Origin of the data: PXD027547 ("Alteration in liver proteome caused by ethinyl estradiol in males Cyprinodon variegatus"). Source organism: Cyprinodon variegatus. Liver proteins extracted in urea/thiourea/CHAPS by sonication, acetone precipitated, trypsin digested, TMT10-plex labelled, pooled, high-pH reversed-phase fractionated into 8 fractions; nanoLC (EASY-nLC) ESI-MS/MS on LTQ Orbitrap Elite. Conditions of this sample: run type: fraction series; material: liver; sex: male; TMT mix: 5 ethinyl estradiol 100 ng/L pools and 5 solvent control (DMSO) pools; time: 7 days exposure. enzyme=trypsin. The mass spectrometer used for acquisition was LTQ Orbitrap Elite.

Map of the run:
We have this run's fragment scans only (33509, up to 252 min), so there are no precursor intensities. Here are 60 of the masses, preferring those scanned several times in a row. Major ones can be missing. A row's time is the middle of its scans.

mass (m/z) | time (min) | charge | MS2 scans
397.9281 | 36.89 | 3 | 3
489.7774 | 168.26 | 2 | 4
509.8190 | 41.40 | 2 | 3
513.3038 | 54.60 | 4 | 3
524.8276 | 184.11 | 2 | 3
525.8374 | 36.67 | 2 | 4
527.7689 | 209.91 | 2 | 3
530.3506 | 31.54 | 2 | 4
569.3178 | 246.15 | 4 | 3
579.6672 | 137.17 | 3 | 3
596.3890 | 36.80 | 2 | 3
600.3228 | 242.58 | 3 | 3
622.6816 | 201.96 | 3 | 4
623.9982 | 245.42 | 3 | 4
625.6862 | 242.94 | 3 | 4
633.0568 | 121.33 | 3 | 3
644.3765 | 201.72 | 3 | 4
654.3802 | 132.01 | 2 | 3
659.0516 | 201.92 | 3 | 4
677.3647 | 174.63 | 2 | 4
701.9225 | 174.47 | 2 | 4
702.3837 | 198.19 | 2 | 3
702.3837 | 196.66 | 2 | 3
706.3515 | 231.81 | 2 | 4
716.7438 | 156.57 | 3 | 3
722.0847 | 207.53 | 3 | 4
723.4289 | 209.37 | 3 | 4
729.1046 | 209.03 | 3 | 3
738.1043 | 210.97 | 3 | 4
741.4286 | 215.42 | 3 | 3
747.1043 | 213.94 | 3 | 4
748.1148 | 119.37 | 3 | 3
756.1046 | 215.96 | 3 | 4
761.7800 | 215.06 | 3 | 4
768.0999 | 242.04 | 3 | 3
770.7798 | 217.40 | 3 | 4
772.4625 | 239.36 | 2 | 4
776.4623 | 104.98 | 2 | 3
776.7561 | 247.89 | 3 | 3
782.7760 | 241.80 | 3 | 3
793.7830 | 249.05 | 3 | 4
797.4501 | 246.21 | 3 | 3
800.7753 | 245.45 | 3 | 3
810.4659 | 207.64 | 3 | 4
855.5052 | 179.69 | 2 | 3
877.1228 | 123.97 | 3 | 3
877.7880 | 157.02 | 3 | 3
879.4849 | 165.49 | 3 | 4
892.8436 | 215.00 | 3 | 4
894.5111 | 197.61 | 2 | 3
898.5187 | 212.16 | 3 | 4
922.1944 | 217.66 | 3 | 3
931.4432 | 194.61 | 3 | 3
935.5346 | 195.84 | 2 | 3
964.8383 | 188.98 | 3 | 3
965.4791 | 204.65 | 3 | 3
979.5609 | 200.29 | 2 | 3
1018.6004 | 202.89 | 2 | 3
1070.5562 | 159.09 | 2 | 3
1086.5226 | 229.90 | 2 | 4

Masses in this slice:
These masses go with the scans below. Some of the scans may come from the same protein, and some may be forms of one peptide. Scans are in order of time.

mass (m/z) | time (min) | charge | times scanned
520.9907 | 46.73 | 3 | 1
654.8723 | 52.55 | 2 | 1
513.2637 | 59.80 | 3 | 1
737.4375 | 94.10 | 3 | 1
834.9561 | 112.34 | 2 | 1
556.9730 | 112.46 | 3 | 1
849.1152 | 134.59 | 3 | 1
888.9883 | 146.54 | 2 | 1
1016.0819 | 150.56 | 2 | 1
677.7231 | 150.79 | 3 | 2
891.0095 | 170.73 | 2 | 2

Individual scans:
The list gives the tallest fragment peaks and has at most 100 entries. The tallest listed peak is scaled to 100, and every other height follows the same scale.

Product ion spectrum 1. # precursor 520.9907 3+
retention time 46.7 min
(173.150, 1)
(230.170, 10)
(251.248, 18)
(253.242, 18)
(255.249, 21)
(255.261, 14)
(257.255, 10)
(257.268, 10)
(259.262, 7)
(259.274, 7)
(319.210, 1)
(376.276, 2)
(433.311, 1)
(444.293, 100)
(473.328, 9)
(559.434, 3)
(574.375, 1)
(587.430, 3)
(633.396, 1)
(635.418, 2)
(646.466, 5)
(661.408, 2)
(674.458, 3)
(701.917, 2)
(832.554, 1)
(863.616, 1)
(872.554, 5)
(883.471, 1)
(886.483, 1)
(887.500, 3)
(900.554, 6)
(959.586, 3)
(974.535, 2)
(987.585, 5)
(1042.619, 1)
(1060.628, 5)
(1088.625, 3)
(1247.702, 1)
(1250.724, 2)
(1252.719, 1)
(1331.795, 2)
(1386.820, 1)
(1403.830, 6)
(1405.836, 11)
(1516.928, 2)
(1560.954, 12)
Fragment ions: y1 +K(tmt) at 376.276; y2 +P at 473.328; y3 +T at 574.375; y4 +S at 661.408; y6 +PE at 887.500; y7 +S at 974.535; b1 +(tmt)-K(tmt) at 587.430; b2 +S at 674.458; b4 +PE at 900.554; b5 +S at 987.585; b6 +T at 1088.625; a1 at 559.434; a2 at 646.466; a4 at 872.554; a5 at 959.586; parent at 1560.954; intact tag at 230.170
Call: (tmt)-K(tmt)SPESTPK(tmt), 90%
Protein: Nucleophosmin (A0A3Q2E6E7)

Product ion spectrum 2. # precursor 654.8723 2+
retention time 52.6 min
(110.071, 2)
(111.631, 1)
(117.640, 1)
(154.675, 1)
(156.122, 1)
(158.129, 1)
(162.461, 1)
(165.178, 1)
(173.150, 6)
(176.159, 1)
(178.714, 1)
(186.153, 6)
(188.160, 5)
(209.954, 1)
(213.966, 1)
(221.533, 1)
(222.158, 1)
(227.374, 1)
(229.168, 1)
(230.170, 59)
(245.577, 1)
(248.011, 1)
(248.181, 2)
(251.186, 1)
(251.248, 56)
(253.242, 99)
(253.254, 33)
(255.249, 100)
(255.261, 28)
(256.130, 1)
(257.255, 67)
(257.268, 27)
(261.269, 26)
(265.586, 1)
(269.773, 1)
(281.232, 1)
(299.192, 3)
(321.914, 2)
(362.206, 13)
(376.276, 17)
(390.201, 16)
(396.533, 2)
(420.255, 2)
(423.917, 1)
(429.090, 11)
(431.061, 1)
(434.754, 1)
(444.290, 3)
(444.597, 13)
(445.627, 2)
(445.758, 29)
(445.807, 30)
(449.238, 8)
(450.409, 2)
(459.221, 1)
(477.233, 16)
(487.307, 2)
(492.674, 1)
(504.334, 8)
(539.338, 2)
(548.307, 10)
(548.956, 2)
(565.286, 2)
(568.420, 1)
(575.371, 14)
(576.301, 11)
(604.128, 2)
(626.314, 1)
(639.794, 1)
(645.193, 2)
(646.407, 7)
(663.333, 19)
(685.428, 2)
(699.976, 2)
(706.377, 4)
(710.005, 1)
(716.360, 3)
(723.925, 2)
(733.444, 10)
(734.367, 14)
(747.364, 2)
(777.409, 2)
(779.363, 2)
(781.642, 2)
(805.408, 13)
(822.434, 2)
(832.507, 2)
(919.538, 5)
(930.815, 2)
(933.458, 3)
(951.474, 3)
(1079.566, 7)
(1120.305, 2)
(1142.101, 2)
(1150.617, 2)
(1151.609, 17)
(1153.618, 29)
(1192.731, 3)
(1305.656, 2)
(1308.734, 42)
Fragment ions: y1 +K(tmt) at 376.276; y2 +Q at 504.334; y3 +A at 575.371; y4 +A at 646.407; y5 +S at 733.444; y6 +V at 832.507; y7 +S at 919.538; b1 +(tmt)-C(cam) at 390.201; b2 +S at 477.233; b3 +V at 576.301; b4 +S at 663.333; b5 +A at 734.367; b6 +A at 805.408; b7 +Q at 933.458; y2-NH3 at 487.307; b2-H2O at 459.221; b5-H2O at 716.360; a1 at 362.206; a2 at 449.238; a3 at 548.307; a5 at 706.377; a6 at 777.409; parent at 1308.734; intact tag at 230.170
Call: (tmt)-C(cam)SVSAAQK(tmt), 99%
Protein: Large ribosomal subunit protein uL6 (A0A3Q2CKD1)

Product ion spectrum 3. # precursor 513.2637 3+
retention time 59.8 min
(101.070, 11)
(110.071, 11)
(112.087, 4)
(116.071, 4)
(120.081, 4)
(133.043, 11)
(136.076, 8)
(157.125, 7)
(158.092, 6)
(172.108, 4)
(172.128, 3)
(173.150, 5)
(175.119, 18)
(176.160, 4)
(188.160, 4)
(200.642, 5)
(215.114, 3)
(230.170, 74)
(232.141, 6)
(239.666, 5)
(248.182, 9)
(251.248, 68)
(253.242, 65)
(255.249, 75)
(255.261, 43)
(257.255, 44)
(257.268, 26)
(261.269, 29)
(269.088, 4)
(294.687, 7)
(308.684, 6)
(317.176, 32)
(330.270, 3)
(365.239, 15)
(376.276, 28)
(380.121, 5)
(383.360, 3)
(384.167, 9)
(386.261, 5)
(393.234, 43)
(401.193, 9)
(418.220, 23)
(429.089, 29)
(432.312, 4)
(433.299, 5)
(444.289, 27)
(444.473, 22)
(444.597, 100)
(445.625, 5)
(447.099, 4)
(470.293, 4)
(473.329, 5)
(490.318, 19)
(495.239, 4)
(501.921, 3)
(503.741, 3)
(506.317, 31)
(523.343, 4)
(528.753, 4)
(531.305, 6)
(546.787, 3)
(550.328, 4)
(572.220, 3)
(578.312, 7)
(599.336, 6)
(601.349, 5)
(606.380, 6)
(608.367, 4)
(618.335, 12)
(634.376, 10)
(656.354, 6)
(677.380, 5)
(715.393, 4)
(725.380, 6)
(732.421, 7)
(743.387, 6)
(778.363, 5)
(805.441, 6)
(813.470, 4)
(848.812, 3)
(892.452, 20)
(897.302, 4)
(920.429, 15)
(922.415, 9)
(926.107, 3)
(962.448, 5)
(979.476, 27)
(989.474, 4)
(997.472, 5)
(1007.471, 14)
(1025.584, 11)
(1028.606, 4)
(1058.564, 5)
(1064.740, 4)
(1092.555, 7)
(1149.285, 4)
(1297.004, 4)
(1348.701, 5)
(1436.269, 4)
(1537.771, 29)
Fragment ions: y1 +R at 175.119; y2 +G at 232.141; y3 +W at 418.220; y4 +I at 531.305; y5 +S at 618.335; y6 +C(cam) at 778.363; y8 +GS at 922.415; b3^2+ +(tmt)-RTE at 308.684; b6 +GSC(cam) at 920.429; b7 +S at 1007.471; y1-NH3 at 158.092; y2-NH3 at 215.114; y3-NH3 at 401.193; b2-NH3 at 470.293; b3-NH3 at 599.336; b4-NH3 at 656.354; b5-NH3 at 743.387; b7-H2O at 989.474; b7-H2O^2+ at 495.239; a6 at 892.452; a7 at 979.476; parent at 1537.771; R-NH3 immonium at 112.087; C(cam) immonium at 133.043; intact tag at 230.170
Call: (tmt)-RTEGSC(cam)SIWGR, 90%
Protein: 7-dehydrocholesterol reductase (A0A3Q2CTS2)

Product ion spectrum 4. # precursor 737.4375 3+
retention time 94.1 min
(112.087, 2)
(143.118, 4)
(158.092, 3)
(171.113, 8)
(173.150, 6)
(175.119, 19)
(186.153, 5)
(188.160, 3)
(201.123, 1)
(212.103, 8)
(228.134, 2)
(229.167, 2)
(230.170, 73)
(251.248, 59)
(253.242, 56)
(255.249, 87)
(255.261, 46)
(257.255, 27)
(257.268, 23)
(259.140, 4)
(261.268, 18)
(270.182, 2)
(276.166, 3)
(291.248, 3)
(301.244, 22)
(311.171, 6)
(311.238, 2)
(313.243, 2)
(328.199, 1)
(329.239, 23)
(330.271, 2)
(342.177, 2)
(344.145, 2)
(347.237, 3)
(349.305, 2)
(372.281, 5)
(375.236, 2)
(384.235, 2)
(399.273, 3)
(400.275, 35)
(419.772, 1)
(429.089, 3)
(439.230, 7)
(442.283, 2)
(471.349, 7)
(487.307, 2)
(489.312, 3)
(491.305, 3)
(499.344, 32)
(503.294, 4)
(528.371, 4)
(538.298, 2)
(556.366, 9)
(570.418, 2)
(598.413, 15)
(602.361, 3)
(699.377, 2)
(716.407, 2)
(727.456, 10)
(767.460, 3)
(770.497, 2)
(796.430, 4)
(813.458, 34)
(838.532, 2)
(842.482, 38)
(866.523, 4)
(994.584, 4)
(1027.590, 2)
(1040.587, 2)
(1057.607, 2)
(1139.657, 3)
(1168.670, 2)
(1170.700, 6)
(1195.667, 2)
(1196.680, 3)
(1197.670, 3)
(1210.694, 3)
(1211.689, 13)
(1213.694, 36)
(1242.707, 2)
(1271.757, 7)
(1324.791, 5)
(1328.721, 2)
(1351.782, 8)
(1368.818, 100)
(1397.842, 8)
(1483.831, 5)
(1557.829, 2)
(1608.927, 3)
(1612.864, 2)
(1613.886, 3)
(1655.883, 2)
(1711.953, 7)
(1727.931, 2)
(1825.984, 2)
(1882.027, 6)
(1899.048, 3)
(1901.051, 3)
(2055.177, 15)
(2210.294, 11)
Fragment ions: y1 +R at 175.119; y2 +T at 276.166; y3 +V at 375.236; y4 +Q at 503.294; y5 +V at 602.361; y6 +N at 716.407; y7 +P at 813.458; y9 +TK(tmt) at 1271.757; y10 +P at 1368.818; y11 +D at 1483.831; y13 +VE at 1711.953; b1 +(tmt)-V at 329.239; b2 +A at 400.275; b3 +V at 499.344; b4 +V at 598.413; b5 +E at 727.456; b6 +D at 842.482; b8 +PT at 1040.587; b9 +K(tmt) at 1397.842; b11 +PN at 1608.927; y1-NH3 at 158.092; y2-NH3 at 259.140; y6-NH3 at 699.377; y7-NH3 at 796.430; y10-NH3 at 1351.782; a1 at 301.244; a2 at 372.281; a3 at 471.349; a4 at 570.418; parent at 2210.294; int. AVV at 270.182; int. PNV at 311.171; int. NVQ at 342.177; int. VED at 344.145; int. PNVQ at 439.230; int. PNVQV at 538.298; int. PTK(tmt) at 556.366; int. PTK(tmt)PN at 767.460; R-NH3 immonium at 112.087; intact tag at 230.170
Call: (tmt)-VAVVEDPTK(tmt)PNVQVTR, 99%
Protein: Rho GDP-dissociation inhibitor 1 (ARHGDIA, A0A3Q2D1W6)

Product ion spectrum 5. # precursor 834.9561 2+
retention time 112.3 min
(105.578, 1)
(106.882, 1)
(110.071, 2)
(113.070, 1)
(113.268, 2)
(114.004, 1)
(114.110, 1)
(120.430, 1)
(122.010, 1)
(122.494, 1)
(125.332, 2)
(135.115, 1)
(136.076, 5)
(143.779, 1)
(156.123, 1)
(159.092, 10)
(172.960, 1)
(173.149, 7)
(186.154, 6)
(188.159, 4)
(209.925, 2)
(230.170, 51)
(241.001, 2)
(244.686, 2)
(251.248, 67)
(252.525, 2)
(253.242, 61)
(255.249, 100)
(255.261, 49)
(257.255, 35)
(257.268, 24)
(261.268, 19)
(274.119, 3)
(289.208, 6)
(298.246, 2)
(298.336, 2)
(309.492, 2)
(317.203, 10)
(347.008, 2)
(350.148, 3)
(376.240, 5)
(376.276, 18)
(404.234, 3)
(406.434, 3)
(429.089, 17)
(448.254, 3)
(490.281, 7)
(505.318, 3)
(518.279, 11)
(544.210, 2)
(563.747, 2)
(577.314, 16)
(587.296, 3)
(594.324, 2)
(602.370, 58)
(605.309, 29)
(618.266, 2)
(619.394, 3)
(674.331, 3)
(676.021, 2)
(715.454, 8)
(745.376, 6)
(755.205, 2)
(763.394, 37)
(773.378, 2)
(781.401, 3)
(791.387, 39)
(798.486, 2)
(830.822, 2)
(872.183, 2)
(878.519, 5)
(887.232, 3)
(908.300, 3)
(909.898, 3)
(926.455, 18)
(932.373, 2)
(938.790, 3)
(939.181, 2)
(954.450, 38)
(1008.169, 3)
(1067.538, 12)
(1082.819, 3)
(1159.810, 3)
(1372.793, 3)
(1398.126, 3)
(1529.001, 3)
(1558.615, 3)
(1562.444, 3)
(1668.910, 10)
Fragment ions: y1 +K(tmt) at 376.276; y2 +E at 505.318; y3 +P at 602.370; y4 +I at 715.454; y5 +Y at 878.519; b1 +(tmt)-S at 317.203; b2 +S at 404.234; b3 +N at 518.279; b4 +S at 605.309; b5 +W at 791.387; b6 +Y at 954.450; b7 +I at 1067.538; b4-H2O at 587.296; b5-H2O at 773.378; a1 at 289.208; a2 at 376.240; a3 at 490.281; a4 at 577.314; a5 at 763.394; a6 at 926.455; Y immonium at 136.076; W immonium at 159.092; intact tag at 230.170
Call: (tmt)-SSNSWYIPEK(tmt), 99%
Protein: UDP-glucuronosyltransferase (A0A3Q2DZR8)

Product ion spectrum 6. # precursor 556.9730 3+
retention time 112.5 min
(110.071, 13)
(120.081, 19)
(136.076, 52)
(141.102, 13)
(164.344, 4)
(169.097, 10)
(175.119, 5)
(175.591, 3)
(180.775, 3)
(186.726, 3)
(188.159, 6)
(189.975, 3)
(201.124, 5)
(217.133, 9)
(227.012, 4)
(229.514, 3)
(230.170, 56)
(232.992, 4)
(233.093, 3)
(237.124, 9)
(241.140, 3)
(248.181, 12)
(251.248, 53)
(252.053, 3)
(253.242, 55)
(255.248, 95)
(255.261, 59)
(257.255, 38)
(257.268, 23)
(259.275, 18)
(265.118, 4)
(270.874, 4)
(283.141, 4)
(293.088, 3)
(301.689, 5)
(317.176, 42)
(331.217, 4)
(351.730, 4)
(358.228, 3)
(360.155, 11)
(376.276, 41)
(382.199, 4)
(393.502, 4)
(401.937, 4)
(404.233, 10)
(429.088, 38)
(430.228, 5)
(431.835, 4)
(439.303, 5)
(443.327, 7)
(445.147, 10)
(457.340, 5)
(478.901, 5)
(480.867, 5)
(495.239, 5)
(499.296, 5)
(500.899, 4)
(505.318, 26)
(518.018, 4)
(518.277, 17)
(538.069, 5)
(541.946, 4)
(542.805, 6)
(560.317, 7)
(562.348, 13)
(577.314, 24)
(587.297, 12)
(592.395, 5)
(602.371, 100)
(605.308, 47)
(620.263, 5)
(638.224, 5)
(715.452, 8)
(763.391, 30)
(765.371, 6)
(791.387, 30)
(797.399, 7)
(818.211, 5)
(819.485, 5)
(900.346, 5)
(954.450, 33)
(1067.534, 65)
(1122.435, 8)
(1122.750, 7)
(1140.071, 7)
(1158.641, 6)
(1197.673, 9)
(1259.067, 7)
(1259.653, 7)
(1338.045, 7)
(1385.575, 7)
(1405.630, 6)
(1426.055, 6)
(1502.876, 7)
The same neutral mass as scan 5, at another charge and at about the same time. Shared peaks include scan 5's b4, b5, b6, b7, y1, y2, y3 and y4.
Fragment ions: y1 +K(tmt) at 376.276; y2 +E at 505.318; y3 +P at 602.371; y3^2+ at 301.689; y4 +I at 715.452; y4^2+ at 358.228; b2 +(tmt)-SS at 404.233; b3 +N at 518.277; b4 +S at 605.308; b5 +W at 791.387; b6 +Y at 954.450; b7 +I at 1067.534; b4-H2O at 587.297; a4 at 577.314; a5 at 763.391; Y immonium at 136.076; intact tag at 230.170
Call: (tmt)-SSNSWYIPEK(tmt), 99%
Protein: UDP-glucuronosyltransferase (A0A3Q2DZR8)

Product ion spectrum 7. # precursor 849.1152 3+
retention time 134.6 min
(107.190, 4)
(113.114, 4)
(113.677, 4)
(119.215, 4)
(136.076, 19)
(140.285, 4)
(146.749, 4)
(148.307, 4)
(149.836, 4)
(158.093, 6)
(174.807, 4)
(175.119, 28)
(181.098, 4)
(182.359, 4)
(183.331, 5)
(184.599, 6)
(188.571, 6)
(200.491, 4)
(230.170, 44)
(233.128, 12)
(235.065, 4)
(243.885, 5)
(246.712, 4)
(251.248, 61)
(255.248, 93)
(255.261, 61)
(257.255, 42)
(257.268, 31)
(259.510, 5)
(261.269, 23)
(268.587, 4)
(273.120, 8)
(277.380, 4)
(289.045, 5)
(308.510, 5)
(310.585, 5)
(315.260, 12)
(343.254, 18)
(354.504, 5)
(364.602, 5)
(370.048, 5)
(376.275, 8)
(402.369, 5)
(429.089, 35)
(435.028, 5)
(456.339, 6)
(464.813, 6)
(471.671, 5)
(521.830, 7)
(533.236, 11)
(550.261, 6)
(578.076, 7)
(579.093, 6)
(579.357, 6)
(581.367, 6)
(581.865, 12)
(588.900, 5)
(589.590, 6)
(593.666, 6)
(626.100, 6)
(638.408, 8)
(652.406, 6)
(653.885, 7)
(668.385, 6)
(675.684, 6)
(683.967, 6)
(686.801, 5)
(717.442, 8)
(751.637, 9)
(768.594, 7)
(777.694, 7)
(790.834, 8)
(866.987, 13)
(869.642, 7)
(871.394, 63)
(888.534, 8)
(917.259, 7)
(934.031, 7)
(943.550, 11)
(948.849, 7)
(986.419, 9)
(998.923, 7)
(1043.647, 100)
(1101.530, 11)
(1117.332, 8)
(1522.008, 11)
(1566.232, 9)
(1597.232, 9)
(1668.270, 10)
Fragment ions: y1 +R at 175.119; y4 +PYD at 550.261; y7 +GYT at 871.394; y8 +N(deam) at 986.419; b1 +(tmt)-L at 343.254; b2 +L at 456.339; b4^2+ +K(tmt)D at 464.813; b5 +D at 1043.647; b7^2+ +FL at 652.406; y1-NH3 at 158.093; y2-NH3 at 273.120; y4-NH3 at 533.236; a1 at 315.260; Y immonium at 136.076; intact tag at 230.170
Call: (tmt)-LLK(tmt)DDFLQQN(deam)GYTPYDR, 90%
Protein: H(+)-transporting two-sector ATPase (A0A3Q2EC50)

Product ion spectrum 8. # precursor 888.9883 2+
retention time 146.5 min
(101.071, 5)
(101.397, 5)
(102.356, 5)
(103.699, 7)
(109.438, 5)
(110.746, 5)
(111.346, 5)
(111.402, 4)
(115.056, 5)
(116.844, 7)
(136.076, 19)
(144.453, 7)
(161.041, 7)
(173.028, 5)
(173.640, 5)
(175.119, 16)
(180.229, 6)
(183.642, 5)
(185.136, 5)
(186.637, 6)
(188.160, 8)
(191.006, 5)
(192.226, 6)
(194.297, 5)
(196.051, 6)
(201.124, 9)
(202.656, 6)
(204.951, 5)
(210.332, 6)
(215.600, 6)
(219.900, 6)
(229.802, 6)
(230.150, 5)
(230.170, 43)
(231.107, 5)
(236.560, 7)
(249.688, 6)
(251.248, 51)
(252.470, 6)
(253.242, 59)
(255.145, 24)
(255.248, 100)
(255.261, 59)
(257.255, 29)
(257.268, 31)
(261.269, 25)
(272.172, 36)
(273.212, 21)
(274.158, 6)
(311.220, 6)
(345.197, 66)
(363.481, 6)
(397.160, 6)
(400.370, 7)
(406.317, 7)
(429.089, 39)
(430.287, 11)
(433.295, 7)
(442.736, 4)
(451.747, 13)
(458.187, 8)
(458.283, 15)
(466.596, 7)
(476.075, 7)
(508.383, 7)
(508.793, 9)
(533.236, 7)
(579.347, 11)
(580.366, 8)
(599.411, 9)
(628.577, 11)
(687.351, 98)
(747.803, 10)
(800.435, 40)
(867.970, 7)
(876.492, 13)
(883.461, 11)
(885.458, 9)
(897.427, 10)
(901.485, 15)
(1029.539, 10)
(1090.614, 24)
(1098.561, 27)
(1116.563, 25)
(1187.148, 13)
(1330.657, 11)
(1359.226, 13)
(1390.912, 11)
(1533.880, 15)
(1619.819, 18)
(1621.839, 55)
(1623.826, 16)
Fragment ions: y1 +R at 175.119; y2 +P at 272.172; y7 at 876.492; y9 +LT at 1090.614; b1 +(tmt)-D at 345.197; b2 +I at 458.283; b4 +ND at 687.351; b5 +L at 800.435; b6 +T at 901.485; b7 +Q at 1029.539; b8 +S at 1116.563; y2-NH3 at 255.145; b6-H2O at 883.461; b8-H2O at 1098.561; a2 at 430.287; Q immonium at 101.071; Y immonium at 136.076; intact tag at 230.170
Call: (tmt)-DINDLTQSIYIPR, 99%
Protein: H(+)-transporting two-sector ATPase (A0A3Q2EC50)

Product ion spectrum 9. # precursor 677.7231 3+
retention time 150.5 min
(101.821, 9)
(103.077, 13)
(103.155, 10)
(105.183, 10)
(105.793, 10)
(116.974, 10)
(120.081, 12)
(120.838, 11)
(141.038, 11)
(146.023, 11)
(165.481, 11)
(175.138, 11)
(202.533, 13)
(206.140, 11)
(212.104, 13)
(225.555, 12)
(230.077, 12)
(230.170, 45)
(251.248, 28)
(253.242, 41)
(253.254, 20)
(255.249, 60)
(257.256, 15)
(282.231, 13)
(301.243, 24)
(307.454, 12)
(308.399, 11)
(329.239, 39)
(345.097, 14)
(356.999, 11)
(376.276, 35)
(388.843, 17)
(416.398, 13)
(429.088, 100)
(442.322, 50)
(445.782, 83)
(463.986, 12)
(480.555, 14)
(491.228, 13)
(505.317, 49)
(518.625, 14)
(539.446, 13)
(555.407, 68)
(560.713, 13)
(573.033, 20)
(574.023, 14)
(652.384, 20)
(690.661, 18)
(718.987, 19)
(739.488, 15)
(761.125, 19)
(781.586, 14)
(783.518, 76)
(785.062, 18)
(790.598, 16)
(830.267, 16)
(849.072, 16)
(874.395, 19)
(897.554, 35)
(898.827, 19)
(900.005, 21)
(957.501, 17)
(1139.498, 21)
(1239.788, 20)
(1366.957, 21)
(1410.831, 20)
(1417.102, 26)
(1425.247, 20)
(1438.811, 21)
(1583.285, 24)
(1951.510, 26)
Fragment ions: y1 +K(tmt) at 376.276; y2 +E at 505.317; y3 +F at 652.384; b1 +(tmt)-V at 329.239; b2 +I at 442.322; b3 +L at 555.407; b5 +LD at 783.518; b6 +N at 897.554; a1 at 301.243; F immonium at 120.081; intact tag at 230.170
Call: (tmt)-VILLDNVN(deam)GPNFEK(tmt), 85%
Protein: UDP-glucuronosyltransferase (A0A3Q2DZR8)

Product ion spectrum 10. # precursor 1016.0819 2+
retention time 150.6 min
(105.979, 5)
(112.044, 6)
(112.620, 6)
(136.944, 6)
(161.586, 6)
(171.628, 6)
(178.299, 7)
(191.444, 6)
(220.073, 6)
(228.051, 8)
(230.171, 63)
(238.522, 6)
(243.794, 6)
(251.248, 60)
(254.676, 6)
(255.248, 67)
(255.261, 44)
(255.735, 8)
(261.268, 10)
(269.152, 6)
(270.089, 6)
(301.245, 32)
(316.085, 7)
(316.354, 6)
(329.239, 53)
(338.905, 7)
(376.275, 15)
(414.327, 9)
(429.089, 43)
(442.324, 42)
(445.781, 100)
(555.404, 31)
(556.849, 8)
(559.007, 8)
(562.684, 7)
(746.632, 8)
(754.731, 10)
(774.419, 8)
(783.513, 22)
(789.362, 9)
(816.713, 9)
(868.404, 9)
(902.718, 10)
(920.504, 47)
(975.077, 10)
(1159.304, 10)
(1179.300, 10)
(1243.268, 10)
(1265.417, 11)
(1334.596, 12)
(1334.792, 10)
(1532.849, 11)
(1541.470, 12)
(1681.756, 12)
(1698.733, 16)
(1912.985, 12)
Fragment ions: y1 +K(tmt) at 376.275; y6 at 920.504; b1 +(tmt)-V at 329.239; b2 +I at 442.324; b3 +L at 555.404; b5 +LD at 783.513; a1 at 301.245; a2 at 414.327; intact tag at 230.171
Call: (tmt)-VILLDNVN(deam)GPNFEK(tmt), 45%
Protein: UDP-glucuronosyltransferase (A0A3Q2DZR8), if the peptide is right

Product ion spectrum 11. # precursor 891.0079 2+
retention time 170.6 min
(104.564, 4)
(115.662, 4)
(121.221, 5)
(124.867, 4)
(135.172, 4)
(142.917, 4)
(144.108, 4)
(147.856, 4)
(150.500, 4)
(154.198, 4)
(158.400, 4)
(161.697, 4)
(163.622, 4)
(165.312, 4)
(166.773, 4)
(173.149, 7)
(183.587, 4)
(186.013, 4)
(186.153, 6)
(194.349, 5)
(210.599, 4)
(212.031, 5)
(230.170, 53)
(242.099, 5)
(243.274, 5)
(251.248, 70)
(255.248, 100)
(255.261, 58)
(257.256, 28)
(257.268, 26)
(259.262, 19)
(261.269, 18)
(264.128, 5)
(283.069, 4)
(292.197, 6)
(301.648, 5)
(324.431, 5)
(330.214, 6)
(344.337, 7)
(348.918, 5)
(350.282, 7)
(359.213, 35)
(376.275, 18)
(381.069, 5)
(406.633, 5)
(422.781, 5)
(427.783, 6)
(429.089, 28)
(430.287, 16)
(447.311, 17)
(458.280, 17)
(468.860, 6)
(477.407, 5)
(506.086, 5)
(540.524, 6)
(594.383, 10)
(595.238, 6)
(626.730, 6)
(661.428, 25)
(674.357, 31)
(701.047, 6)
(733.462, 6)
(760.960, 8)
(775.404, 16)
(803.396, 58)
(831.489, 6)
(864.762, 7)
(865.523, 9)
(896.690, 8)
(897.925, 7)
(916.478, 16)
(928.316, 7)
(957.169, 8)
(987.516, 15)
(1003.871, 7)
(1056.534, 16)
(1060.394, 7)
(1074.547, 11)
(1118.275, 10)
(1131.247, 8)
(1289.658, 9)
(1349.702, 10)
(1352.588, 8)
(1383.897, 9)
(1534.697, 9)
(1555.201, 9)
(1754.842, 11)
Fragment ions: y1 +K(tmt) at 376.275; y2 +A at 447.311; y3 +F at 594.383; y6 +ASI at 865.523; b1 +(tmt)-E at 359.213; b2 +V at 458.280; b4 +TD at 674.357; b5 +E at 803.396; b6 +I at 916.478; b7 +A at 987.516; b8 +S at 1074.547; b8-H2O at 1056.534; a2 at 430.287; a5 at 775.404; intact tag at 230.170
Call: (tmt)-EVTDEIASIFAK(tmt), 99%
Protein: UDP-glucuronosyltransferase (A0A3Q2DZR8)

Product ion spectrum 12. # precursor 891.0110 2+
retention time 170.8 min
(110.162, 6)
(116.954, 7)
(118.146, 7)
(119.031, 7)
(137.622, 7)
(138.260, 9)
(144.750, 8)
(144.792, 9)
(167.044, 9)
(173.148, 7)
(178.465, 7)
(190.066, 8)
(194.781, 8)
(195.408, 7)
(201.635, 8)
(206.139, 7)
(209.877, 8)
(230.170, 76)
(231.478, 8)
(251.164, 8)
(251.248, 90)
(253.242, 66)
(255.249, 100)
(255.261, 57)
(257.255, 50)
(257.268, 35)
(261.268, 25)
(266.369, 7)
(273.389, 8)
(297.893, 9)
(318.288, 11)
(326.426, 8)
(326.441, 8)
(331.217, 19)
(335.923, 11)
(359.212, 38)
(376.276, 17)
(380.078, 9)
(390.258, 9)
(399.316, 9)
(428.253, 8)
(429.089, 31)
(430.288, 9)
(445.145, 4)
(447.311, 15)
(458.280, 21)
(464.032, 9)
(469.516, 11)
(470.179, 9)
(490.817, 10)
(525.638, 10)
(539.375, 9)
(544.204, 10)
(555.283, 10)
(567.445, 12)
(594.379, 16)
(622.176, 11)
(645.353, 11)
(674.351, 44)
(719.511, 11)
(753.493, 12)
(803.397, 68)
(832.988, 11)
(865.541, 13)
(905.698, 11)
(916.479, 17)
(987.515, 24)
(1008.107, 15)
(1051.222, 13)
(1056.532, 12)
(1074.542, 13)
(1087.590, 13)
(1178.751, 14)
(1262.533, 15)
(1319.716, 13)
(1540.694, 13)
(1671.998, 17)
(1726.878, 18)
The same precursor as scan 11 and at about the same time. Recurring here: scan 11's b4, b5, b6, b7, b8, y1, y2 and y3.
Fragment ions: y1 +K(tmt) at 376.276; y2 +A at 447.311; y3 +F at 594.379; b1 +(tmt)-E at 359.212; b2 +V at 458.280; b4 +TD at 674.351; b5 +E at 803.397; b6 +I at 916.479; b7 +A at 987.515; b8 +S at 1074.542; b8-H2O at 1056.532; a1 at 331.217; a2 at 430.288; intact tag at 230.170
Call: (tmt)-EVTDEIASIFAK(tmt), 99%
Protein: UDP-glucuronosyltransferase (A0A3Q2DZR8)

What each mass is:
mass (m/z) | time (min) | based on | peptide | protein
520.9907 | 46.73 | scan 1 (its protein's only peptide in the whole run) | (tmt)-K(tmt)SPESTPK(tmt) | Nucleophosmin (A0A3Q2E6E7) (rests on one peptide)
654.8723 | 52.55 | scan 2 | (tmt)-C(cam)SVSAAQK(tmt) | Large ribosomal subunit protein uL6 (A0A3Q2CKD1)
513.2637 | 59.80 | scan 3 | (tmt)-RTEGSC(cam)SIWGR | 7-dehydrocholesterol reductase (A0A3Q2CTS2)
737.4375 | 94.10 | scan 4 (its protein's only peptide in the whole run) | (tmt)-VAVVEDPTK(tmt)PNVQVTR | ARHGDIA (rests on one peptide)
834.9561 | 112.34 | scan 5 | (tmt)-SSNSWYIPEK(tmt) | UDP-glucuronosyltransferase (A0A3Q2DZR8)
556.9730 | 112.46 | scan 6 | (tmt)-SSNSWYIPEK(tmt) | UDP-glucuronosyltransferase (A0A3Q2DZR8)
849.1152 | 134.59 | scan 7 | (tmt)-LLK(tmt)DDFLQQN(deam)GYTPYDR | H(+)-transporting two-sector ATPase (A0A3Q2EC50)
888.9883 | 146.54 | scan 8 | (tmt)-DINDLTQSIYIPR | H(+)-transporting two-sector ATPase (A0A3Q2EC50)
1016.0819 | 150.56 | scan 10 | (tmt)-VILLDNVN(deam)GPNFEK(tmt) (only a guess) | UDP-glucuronosyltransferase (A0A3Q2DZR8), if the peptide is right
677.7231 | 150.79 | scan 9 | (tmt)-VILLDNVN(deam)GPNFEK(tmt) | UDP-glucuronosyltransferase (A0A3Q2DZR8)
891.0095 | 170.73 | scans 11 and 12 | (tmt)-EVTDEIASIFAK(tmt) | UDP-glucuronosyltransferase (A0A3Q2DZR8)

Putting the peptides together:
- Scans 5, 6, 9, 11 and 12: 3 peptides of UDP-glucuronosyltransferase (A0A3Q2DZR8). These scans cover residues 60-69, 320-331 and 415-428 of its 529 residues. Scan 10 may belong here too.
- Scans 7 and 8: 2 peptides of H(+)-transporting two-sector ATPase (A0A3Q2EC50). These scans cover residues 108-120 and 514-530 of its 617 residues.